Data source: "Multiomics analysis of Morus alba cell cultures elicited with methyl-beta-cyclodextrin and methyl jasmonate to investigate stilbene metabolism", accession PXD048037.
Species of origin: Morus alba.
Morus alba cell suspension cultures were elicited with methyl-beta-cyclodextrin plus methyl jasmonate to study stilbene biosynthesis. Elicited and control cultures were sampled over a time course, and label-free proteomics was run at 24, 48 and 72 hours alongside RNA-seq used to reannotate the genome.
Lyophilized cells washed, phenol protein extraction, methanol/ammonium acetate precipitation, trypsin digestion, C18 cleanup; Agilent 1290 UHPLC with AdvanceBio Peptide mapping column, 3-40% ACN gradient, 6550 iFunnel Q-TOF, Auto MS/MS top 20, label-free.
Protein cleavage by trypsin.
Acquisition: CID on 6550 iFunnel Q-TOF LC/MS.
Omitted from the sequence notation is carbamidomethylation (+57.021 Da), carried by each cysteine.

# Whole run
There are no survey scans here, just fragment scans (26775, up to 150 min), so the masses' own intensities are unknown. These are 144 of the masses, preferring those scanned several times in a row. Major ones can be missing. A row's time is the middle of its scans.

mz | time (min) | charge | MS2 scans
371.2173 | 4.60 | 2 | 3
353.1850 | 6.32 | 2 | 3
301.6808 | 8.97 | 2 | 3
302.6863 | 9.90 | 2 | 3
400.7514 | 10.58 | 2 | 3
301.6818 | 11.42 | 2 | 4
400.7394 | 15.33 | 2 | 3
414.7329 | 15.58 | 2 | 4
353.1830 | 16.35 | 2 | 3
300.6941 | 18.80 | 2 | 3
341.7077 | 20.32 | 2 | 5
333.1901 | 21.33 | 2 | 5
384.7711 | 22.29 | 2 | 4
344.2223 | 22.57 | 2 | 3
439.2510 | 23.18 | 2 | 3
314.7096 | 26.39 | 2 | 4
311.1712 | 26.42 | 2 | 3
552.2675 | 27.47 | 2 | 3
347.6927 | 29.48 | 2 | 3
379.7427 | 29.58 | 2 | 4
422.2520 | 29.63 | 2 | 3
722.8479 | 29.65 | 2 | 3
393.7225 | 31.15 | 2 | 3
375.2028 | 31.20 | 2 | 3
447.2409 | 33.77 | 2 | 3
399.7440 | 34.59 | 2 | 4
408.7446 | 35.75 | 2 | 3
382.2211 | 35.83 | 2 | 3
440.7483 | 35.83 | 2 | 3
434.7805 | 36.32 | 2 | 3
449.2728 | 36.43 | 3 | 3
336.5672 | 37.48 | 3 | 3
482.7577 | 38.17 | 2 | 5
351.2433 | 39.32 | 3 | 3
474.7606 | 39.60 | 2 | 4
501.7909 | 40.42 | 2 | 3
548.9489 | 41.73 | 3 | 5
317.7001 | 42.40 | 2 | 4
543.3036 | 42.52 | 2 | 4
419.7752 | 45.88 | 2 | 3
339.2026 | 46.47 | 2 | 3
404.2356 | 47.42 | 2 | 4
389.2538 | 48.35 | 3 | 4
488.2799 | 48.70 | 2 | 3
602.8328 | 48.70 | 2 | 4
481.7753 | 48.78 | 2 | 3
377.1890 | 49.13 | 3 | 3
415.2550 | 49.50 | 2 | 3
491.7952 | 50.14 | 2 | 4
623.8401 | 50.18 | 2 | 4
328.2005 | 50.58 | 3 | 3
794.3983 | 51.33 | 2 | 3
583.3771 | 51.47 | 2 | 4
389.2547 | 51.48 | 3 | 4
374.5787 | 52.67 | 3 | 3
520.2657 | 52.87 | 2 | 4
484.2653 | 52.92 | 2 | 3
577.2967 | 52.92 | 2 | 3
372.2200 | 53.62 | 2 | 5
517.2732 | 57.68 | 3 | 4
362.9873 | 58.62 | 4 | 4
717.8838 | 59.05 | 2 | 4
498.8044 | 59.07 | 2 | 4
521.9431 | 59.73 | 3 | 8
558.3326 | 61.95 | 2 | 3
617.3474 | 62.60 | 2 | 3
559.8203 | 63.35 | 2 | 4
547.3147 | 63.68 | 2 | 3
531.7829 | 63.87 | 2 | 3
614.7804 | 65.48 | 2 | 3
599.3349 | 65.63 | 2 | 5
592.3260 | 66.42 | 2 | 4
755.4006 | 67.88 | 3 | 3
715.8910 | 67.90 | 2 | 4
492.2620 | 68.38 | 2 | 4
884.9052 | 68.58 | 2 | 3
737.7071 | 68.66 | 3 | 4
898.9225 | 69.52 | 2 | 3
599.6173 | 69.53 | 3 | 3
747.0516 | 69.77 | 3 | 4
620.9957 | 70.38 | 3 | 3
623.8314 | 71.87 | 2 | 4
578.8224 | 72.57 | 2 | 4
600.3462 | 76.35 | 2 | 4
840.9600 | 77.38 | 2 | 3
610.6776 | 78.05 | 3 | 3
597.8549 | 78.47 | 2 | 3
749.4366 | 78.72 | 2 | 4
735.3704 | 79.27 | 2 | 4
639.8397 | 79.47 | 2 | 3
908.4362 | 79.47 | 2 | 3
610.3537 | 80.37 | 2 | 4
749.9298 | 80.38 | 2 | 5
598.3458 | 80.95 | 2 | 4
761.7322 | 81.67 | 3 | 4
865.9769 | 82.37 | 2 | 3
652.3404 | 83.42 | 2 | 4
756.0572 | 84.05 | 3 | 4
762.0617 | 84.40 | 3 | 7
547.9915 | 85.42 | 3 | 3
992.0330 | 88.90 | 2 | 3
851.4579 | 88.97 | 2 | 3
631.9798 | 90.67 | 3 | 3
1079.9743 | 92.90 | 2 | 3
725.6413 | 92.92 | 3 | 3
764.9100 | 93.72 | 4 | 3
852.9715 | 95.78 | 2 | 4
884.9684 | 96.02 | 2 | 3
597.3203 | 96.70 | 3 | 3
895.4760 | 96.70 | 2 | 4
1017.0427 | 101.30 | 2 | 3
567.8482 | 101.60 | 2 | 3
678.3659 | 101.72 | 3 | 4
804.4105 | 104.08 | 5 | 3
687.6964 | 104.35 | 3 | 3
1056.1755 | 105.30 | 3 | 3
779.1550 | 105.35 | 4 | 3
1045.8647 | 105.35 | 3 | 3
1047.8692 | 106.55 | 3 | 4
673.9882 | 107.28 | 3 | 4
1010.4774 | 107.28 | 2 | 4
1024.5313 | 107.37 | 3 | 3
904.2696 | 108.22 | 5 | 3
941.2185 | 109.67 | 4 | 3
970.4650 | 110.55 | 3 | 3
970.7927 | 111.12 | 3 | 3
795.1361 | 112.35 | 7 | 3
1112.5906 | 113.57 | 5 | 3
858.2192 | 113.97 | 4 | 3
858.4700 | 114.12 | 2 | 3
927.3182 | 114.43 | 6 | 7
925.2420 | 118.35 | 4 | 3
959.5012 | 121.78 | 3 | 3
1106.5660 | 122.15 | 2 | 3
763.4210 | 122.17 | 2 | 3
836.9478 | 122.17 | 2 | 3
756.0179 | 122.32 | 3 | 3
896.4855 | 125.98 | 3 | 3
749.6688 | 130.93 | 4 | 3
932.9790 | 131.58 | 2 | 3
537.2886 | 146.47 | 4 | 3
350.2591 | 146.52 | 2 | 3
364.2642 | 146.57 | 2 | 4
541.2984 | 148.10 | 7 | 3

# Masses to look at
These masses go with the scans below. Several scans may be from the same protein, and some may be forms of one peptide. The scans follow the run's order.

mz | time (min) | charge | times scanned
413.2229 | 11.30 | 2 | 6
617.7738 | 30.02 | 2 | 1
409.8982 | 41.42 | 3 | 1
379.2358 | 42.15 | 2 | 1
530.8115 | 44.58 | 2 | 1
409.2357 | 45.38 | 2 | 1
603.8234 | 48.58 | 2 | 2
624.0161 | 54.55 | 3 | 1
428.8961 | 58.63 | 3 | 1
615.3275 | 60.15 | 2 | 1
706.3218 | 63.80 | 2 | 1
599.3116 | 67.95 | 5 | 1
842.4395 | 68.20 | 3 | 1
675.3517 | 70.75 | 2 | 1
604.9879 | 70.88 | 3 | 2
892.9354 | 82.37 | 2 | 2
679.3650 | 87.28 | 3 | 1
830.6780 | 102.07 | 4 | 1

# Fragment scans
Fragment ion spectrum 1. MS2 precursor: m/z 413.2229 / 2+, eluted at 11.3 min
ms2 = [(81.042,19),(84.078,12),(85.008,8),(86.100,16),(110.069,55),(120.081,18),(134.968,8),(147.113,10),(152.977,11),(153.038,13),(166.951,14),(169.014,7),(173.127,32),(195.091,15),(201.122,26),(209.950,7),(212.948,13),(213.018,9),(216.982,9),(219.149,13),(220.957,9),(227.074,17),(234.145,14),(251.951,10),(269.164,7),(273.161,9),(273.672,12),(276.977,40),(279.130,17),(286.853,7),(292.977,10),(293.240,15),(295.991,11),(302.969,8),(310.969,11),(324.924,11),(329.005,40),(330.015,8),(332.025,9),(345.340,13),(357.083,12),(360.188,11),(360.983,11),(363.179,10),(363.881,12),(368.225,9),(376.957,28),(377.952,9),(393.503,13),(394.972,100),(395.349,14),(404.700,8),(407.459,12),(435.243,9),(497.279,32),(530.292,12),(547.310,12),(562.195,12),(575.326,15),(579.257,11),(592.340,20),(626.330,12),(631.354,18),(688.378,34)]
Peaks accounted for: none made
ID: unidentified

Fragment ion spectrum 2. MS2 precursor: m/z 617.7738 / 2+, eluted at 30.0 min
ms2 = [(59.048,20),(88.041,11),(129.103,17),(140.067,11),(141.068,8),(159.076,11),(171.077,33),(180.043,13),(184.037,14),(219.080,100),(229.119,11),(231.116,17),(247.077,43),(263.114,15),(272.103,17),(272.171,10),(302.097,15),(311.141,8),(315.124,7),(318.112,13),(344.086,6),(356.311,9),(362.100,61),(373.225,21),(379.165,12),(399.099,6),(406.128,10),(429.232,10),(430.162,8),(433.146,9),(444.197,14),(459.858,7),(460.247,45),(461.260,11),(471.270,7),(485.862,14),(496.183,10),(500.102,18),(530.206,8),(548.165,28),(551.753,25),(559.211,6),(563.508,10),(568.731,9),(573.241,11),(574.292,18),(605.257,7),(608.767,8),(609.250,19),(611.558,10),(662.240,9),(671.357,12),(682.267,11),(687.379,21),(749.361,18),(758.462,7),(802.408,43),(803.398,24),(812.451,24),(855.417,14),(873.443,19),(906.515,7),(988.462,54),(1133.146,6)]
Peaks accounted for:
88.041: a1+
219.080: a2+
229.119: internal DL
247.077: b2+
302.097: internal DAD
318.112: internal MDA
344.086: b3-H2O+
362.100: b3+
373.225: y3+
433.146: b4+
460.247: y4+
548.165: b5+
551.753: y10-NH3++
574.292: y5+
608.767: precursor-H2O++
609.250: precursor-NH3++
687.379: y6+
802.408: y7+
855.417: y8-H2O+
873.443: y8+
988.462: y9+
ID: DMDADLNSPTR
Confidence in the match: 99%

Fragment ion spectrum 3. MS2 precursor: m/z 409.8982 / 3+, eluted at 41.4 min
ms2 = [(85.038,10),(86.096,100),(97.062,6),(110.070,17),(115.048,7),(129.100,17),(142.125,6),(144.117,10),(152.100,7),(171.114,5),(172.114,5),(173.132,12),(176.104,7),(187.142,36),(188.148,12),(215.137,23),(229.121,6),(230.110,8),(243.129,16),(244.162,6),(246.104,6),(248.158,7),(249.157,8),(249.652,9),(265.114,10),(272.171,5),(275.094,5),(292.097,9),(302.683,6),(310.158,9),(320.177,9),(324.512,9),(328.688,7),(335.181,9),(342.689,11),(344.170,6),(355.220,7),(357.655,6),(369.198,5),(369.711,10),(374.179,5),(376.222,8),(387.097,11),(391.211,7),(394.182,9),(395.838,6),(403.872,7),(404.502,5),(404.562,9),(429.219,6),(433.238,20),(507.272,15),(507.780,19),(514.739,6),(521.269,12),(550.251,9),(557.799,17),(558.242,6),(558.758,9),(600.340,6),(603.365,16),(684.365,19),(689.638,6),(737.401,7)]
Peaks accounted for:
86.096: immonium L/I
110.070: immonium H
187.142: a2+
215.137: b2+
272.171: y2+
369.198: y6++
507.272: y8++
557.799: y9++
600.340: y5+
737.401: y6+
ID: LTYLHVTQPR
Confidence in the match: 95%

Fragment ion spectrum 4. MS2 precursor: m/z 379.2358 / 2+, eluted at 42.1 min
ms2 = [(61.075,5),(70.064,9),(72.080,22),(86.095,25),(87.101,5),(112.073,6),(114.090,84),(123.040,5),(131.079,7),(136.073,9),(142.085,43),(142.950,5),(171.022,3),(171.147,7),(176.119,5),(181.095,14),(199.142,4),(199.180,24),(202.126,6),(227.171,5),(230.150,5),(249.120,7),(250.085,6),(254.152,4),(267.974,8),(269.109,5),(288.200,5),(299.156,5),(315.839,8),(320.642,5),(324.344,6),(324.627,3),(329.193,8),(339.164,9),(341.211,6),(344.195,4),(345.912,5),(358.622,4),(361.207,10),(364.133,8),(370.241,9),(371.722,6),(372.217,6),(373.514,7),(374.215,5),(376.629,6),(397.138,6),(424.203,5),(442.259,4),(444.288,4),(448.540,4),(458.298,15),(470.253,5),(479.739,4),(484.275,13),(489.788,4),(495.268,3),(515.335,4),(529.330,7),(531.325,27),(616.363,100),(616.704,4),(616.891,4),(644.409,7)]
Peaks accounted for:
70.064: immonium P
86.095: immonium L/I
230.150: y2-H2O+
458.298: y4+
529.330: y5+
ID: LNAPLTK at M+1
Confidence in the match: 35%

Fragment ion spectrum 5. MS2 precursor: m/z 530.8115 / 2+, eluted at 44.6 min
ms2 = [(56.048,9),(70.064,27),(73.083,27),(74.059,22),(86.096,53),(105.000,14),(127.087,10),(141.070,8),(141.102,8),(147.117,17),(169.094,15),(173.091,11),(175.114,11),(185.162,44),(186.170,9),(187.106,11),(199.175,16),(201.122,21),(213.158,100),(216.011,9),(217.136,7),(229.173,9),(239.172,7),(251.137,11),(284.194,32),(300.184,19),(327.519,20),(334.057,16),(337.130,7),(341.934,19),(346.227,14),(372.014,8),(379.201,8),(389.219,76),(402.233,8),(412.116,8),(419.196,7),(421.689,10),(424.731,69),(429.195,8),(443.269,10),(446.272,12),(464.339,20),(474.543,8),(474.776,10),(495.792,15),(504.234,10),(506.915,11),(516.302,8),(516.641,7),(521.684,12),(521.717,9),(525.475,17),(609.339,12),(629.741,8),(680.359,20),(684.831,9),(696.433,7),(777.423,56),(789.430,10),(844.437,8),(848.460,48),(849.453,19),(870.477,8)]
Peaks accounted for:
70.064: immonium P
74.059: immonium T
86.096: immonium L/I
173.091: internal TA
185.162: a2+
213.158: b2+
284.194: b3+
389.219: y7++
424.731: y8++
446.272: y4+
609.339: y5+
680.359: y6+
777.423: y7+
848.460: y8+
ID: LVAPAYTAVR
Confidence in the match: 99%

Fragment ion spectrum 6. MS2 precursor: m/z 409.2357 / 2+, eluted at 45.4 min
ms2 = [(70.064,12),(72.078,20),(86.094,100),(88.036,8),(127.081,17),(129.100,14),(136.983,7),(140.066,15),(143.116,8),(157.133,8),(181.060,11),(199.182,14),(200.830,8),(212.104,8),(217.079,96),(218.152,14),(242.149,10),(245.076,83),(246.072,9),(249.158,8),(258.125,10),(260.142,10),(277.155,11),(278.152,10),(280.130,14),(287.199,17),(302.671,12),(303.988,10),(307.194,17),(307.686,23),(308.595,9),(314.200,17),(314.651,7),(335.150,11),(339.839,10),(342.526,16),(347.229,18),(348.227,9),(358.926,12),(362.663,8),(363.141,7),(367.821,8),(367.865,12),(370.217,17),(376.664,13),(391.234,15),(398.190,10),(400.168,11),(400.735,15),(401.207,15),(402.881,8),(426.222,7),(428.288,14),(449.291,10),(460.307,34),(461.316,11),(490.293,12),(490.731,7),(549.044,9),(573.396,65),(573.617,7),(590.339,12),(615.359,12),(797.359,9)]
Peaks accounted for:
86.094: immonium L/I
217.079: a2+
245.076: b2+
287.199: y5++
347.229: y3+
460.307: y4+
573.396: y5+
ID: DEIISLK
Confidence in the match: 75%

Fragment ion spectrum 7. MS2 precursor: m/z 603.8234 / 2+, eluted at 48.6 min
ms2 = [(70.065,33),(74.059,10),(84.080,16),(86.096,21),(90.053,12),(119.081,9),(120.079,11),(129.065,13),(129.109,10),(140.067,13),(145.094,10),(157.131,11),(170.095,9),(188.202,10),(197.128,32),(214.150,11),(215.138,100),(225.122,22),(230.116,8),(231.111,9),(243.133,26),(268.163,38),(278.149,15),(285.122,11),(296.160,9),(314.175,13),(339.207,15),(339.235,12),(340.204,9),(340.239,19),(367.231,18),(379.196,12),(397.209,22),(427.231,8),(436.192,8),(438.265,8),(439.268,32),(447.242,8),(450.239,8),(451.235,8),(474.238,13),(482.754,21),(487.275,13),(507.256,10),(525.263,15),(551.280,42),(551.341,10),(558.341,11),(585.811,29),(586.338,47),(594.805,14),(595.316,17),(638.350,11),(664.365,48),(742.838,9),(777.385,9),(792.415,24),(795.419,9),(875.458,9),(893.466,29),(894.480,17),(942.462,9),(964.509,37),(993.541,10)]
Peaks accounted for:
74.059: immonium T
84.080: immonium K-NH3
86.096: immonium L/I
215.138: a2+
225.122: b2-H2O+
243.133: b2+
278.149: y2+
296.160: b3-H2O+
314.175: b3+
397.209: b4-H2O+
447.242: y8++
450.239: y4+
474.238: y9-NH3++
482.754: y9++
525.263: b5-H2O+
551.280: y5+
594.805: precursor-H2O++
595.316: precursor-NH3++
638.350: b6-H2O+
664.365: y6+
792.415: y7+
875.458: y8-H2O+
893.466: y8+
964.509: y9+
ID: EIATQITTAMK
Confidence in the match: 99%

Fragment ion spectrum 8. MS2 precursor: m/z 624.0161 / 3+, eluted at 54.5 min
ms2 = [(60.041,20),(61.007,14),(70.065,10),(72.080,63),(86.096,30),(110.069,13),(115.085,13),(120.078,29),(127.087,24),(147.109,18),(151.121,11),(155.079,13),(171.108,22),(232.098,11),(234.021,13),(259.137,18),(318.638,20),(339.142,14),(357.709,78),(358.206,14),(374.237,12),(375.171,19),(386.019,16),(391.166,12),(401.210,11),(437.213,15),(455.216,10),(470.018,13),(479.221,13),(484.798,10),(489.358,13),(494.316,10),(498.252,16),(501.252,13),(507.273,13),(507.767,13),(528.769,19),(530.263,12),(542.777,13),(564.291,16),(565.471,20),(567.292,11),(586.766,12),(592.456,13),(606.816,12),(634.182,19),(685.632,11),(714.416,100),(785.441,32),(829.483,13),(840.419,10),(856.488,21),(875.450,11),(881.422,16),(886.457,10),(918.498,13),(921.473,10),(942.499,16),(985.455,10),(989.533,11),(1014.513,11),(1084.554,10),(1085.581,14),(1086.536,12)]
Peaks accounted for: none made
ID: not identified

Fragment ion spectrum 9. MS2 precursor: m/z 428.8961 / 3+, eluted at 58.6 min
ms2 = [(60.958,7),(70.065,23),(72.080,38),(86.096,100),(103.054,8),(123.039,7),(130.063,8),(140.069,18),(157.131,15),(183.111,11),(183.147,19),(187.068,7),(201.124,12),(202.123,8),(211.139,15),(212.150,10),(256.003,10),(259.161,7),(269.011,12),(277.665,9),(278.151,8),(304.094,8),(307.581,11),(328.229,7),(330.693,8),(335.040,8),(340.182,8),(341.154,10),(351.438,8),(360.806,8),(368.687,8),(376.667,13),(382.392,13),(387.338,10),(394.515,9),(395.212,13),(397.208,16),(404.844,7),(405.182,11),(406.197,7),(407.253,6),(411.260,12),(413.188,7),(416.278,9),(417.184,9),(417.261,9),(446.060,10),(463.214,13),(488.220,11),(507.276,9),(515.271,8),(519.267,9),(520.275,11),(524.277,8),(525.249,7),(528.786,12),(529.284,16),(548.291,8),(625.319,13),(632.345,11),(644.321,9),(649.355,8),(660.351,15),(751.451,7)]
Peaks accounted for: none made
ID: unassigned

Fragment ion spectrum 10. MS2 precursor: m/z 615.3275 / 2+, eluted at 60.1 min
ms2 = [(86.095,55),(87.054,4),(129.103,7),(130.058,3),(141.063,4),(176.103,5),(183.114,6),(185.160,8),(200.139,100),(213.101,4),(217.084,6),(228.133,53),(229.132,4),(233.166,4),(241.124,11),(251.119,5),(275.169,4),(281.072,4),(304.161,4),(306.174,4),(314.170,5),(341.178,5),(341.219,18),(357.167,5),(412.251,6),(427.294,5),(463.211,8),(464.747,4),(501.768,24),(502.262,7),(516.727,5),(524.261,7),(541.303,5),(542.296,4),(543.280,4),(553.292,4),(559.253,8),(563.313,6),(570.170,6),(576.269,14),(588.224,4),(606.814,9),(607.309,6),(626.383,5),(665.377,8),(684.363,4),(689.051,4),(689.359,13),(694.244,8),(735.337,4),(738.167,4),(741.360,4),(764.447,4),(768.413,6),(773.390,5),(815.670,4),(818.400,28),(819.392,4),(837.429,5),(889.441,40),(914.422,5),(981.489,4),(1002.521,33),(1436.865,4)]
Peaks accounted for:
86.095: immonium L/I
87.054: a1+
200.139: a2+
228.133: b2+
314.170: internal LAE
341.219: b3+
412.251: b4+
501.768: y9++
541.303: b5+
559.253: y5-NH3+
576.269: y5+
606.814: precursor-NH3++
689.359: y6+
768.413: b7+
818.400: y7+
889.441: y8+
1002.521: y9+
ID: NILAEINEASR
Confidence in the match: 99%

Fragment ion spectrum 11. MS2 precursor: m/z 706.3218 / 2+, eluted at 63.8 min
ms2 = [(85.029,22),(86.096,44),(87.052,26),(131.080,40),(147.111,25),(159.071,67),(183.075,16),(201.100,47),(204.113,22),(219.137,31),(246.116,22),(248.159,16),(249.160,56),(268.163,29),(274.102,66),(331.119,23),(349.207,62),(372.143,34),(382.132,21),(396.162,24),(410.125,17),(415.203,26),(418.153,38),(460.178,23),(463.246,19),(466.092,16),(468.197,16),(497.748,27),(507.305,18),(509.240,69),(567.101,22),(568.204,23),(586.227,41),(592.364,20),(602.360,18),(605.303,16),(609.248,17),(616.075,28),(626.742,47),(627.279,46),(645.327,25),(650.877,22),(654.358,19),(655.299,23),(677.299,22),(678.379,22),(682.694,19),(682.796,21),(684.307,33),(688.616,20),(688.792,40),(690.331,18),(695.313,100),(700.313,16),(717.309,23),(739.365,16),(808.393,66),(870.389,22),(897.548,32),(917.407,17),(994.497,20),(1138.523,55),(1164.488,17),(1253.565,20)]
Peaks accounted for:
86.096: immonium L/I
131.080: a2+
147.111: y1+
248.159: y2+
274.102: b3+
331.119: b4+
349.207: y3+
418.153: b5+
497.748: y7++
509.240: y4+
586.227: b6-H2O+
627.279: y10++
677.299: y5-H2O+
695.313: y5+
717.309: b7+
808.393: y6+
994.497: y7+
1138.523: y9+
1164.488: b10+
1253.565: y10+
ID: SADGSWLWCTTK
Confidence in the match: 99%

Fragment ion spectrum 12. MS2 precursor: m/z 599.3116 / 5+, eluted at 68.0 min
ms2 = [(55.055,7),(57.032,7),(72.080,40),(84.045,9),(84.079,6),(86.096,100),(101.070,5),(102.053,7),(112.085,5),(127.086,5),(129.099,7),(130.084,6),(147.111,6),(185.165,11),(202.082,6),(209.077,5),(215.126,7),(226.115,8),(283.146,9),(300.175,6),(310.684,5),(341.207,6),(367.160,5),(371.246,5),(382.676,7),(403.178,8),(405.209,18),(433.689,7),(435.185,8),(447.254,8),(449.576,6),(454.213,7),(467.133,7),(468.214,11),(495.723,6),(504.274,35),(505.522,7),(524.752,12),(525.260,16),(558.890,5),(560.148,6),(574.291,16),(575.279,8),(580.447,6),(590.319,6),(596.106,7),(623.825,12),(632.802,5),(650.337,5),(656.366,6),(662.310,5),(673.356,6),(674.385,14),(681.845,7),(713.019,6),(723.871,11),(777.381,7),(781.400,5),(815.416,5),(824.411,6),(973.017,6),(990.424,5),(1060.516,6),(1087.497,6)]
Peaks accounted for:
72.080: immonium V
84.045: immonium E-H2O
86.096: immonium L/I
112.085: immonium R-NH3
202.082: internal NS
300.175: y5-H2O++
405.209: y3+
468.214: b9++
504.274: y4+
524.752: b10++
574.291: b11++
623.825: b12++
650.337: y12-H2O++
656.366: y6-H2O+
673.356: b13++
674.385: y6+
723.871: y13++
815.416: y15-H2O++
824.411: y15++
973.017: y18++
ID: SMTHHNVGALVVVNSEEDKSIAGIVTER
Confidence in the match: 90%

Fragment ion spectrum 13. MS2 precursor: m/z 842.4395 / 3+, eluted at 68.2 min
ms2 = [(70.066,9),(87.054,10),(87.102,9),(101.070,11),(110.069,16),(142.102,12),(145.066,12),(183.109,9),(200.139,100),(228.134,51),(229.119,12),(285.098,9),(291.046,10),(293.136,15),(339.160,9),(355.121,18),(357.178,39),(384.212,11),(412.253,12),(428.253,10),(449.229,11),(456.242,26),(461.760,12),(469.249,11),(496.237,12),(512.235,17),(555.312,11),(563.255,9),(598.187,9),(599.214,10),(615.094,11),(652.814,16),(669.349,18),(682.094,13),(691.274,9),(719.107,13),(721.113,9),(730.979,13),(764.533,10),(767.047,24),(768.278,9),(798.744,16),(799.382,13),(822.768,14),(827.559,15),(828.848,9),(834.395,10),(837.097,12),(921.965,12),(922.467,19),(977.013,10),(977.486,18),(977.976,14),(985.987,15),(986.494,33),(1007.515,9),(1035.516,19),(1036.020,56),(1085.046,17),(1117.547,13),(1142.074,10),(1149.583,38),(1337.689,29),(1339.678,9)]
Peaks accounted for:
70.066: immonium P
87.054: a1+
101.070: immonium Q
110.069: immonium H
200.139: a2+
228.134: b2+
229.119: internal EV
339.160: b3-H2O+
357.178: b3+
456.242: b4+
469.249: y4+
555.312: b5+
669.349: y12++
921.965: y17++
922.467: y17++ M+1
977.486: y18-NH3++
985.987: y18++
986.494: y18++ M+1
1007.515: b10-H2O+
1035.516: y19++
1085.046: y20++
1149.583: y21++
1337.689: y12+
ID: NIEVVQGADVYPASQQMLIHQGK
Confidence in the match: 90%

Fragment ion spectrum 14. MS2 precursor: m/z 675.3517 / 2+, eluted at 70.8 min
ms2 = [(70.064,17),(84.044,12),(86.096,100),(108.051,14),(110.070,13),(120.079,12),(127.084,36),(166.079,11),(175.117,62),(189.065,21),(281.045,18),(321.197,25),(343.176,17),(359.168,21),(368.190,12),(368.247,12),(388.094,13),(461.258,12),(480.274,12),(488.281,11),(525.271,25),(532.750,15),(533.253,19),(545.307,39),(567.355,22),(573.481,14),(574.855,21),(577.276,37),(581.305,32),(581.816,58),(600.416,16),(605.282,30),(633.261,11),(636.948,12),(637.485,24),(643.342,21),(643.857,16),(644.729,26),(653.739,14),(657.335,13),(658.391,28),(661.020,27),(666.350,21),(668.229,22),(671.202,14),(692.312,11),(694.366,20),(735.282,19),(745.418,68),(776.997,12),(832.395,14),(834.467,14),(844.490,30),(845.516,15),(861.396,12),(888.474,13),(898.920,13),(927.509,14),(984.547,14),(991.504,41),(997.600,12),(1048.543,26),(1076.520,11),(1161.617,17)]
Peaks accounted for:
86.096: immonium L/I
175.117: y1+
359.168: b4+
488.281: y4+
545.307: y5+
605.282: b6+
658.391: y6+
666.350: precursor-H2O++
692.312: b7+
745.418: y7+
844.490: y8+
984.547: y10-CH4SO+
991.504: y9+
1048.543: y10+
1076.520: b11+
1161.617: y11+
ID: GMIGM[+15.9949]VSIGDVVR
Confidence in the match: 99%

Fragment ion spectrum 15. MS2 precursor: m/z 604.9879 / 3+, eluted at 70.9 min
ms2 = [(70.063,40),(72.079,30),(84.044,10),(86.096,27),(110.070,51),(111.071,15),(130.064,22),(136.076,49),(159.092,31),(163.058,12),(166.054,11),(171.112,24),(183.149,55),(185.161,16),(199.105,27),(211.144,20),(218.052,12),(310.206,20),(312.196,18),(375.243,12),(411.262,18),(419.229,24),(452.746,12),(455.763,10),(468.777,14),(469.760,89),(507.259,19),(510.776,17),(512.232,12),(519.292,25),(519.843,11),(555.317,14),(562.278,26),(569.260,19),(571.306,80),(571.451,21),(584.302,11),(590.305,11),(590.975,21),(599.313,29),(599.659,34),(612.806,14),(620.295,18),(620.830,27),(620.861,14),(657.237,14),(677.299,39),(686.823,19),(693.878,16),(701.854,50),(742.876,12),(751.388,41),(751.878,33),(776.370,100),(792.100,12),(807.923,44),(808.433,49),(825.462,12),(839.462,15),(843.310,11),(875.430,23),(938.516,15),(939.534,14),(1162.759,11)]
Peaks accounted for:
70.063: immonium P
72.079: immonium V
86.096: immonium L/I
110.070: immonium H
136.076: immonium Y
171.112: a2+
183.149: internal PL-CO
199.105: b2+
211.144: internal PL
312.196: b3+
411.262: b4+
469.760: b8++
510.776: b9-NH3++
519.292: b9++
562.278: y5+
571.306: y15+++
599.313: precursor-NH3+++
677.299: y6+
701.854: y12++
742.876: y13-NH3++
751.388: y13++
776.370: y7+
807.923: y14++
875.430: y8+
938.516: b8+
ID: TPLVYLNHVVDGCVAR
Confidence in the match: 90%

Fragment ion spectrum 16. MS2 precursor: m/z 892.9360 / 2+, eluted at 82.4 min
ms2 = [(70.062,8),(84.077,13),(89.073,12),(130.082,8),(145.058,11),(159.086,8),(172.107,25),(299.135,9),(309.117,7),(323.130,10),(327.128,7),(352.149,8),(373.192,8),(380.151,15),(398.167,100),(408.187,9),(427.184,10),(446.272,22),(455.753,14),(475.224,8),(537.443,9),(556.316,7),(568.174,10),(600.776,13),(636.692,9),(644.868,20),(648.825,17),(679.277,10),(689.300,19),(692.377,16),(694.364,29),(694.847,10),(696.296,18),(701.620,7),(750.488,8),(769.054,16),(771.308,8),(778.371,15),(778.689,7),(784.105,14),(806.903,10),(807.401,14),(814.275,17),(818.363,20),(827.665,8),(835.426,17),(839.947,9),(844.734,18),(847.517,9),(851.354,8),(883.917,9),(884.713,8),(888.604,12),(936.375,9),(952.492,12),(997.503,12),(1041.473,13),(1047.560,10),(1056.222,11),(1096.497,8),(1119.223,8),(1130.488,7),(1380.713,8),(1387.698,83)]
Peaks accounted for:
70.062: immonium P
145.058: a2+
299.135: a4+
309.117: b4-H2O+
327.128: b4+
380.151: b5-H2O+
398.167: b5+
446.272: y3+
694.364: y12++
806.903: y15++
807.401: y15++ M+1
835.426: y16++
883.917: precursor-H2O++
1047.560: y8+
1387.698: y12+
ID: DGPGAPGGESWTVQWLK
Confidence in the match: 90%

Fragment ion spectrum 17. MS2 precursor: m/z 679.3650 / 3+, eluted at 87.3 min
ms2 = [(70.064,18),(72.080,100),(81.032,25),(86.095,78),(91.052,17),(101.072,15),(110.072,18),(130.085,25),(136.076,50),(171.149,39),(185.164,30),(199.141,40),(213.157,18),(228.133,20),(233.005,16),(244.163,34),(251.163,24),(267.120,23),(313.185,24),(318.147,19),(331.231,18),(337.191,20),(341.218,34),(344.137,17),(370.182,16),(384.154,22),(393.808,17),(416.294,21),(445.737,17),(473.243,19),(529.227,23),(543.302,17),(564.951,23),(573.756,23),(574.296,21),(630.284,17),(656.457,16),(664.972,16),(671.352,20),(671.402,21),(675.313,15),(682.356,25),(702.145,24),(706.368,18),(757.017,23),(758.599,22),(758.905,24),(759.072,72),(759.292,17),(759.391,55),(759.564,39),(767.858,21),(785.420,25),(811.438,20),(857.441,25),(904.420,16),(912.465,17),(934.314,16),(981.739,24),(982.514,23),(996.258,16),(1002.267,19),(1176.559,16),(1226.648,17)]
Peaks accounted for:
70.064: immonium P
72.080: immonium V
86.095: immonium L/I
130.085: y1-NH3+
136.076: immonium Y
185.164: a2+
213.157: b2+
244.163: y2+
341.218: y3+
445.737: b8-NH3++
543.302: y5+
706.368: y6+
912.465: y15++
982.514: y8+
1226.648: y10+
ID: VIAKPDWPFYLYTTPPK
Confidence in the match: 90%

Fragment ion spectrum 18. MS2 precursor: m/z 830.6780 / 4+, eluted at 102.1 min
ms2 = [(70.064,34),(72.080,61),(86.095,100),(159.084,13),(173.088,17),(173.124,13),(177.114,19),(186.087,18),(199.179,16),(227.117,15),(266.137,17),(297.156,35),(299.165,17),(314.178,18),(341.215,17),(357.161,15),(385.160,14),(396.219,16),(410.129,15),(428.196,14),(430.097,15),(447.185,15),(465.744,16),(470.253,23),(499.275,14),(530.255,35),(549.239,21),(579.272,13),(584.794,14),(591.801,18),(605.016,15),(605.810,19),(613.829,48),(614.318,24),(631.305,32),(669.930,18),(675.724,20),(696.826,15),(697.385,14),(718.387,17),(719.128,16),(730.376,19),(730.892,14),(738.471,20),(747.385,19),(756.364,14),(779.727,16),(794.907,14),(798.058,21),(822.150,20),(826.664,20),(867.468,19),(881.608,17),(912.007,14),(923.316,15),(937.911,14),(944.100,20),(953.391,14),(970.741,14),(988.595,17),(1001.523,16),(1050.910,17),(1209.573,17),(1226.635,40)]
Peaks accounted for:
70.064: immonium P
72.080: immonium V
86.095: immonium L/I
199.179: a2+
297.156: internal PQA
341.215: b3+
428.196: internal AMPQ
465.744: y8++
470.253: b4+
530.255: y4+
613.829: y11++
631.305: y5+
730.376: y6+
1001.523: y9+
1209.573: b12+
1226.635: y11+
ID: LINEPVEGGEGNLLGQLSAAMPQAVTVTPEER
Confidence in the match: 90%

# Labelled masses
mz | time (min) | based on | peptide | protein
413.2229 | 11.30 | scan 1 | no label | -
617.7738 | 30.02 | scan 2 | DMDADLNSPTR | Far upstream element-binding protein 2 (W9R3G4)
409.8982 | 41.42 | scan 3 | LTYLHVTQPR | 12-oxophytodienoate reductase 3 (W9R693)
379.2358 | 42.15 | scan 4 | LNAPLTK at M+1 (only a guess) | 12-oxophytodienoate reductase 3 (W9R693), if the peptide is right
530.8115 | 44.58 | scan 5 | LVAPAYTAVR | Aspartic proteinase nepenthesin-1 (W9R8P6)
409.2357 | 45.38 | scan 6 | DEIISLK (uncertain) | Tether containing UBX domain for GLUT4 (W9S8K7), if the peptide is right
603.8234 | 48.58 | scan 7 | EIATQITTAMK | alpha-mannosidase (W9R0T3)
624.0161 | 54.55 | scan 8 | no label | -
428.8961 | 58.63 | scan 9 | no label | -
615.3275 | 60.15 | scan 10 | NILAEINEASR | Transcription factor Pur-alpha 1 (W9R7X0)
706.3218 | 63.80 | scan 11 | SADGSWLWCTTK | CBS domain-containing protein CBSX3 (W9R5S5)
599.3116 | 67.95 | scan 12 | SMTHHNVGALVVVNSEEDKSIAGIVTER | CBS domain-containing protein CBSX3 (W9R5S5)
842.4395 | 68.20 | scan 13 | NIEVVQGADVYPASQQMLIHQGK | a variant or close relative of Ubiquitin receptor RAD23 (W9SB85)
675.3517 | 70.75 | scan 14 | GMIGM[+15.9949]VSIGDVVR | CBS domain-containing protein CBSX3 (W9R5S5)
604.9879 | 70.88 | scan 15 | TPLVYLNHVVDGCVAR | Cysteine synthase (W9QVD8)
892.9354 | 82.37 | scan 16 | DGPGAPGGESWTVQWLK | L-ascorbate peroxidase (W9QYX9)
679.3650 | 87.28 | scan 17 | VIAKPDWPFYLYTTPPK | Tether containing UBX domain for GLUT4 (W9S8K7)
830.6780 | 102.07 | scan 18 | LINEPVEGGEGNLLGQLSAAMPQAVTVTPEER | Ubiquitin receptor RAD23 (W9SB85)

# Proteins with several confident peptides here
- Scans 11, 12 and 14: 3 peptides of CBS domain-containing protein CBSX3 (L484_022685, W9R5S5, Morus notabilis). These scans cover residues 66-77, 86-113 and 172-184 of its 474 residues.
- Scans 13 and 18: 2 peptides of Ubiquitin receptor RAD23 (L484_008644, W9SB85, Morus notabilis) or of its close relatives.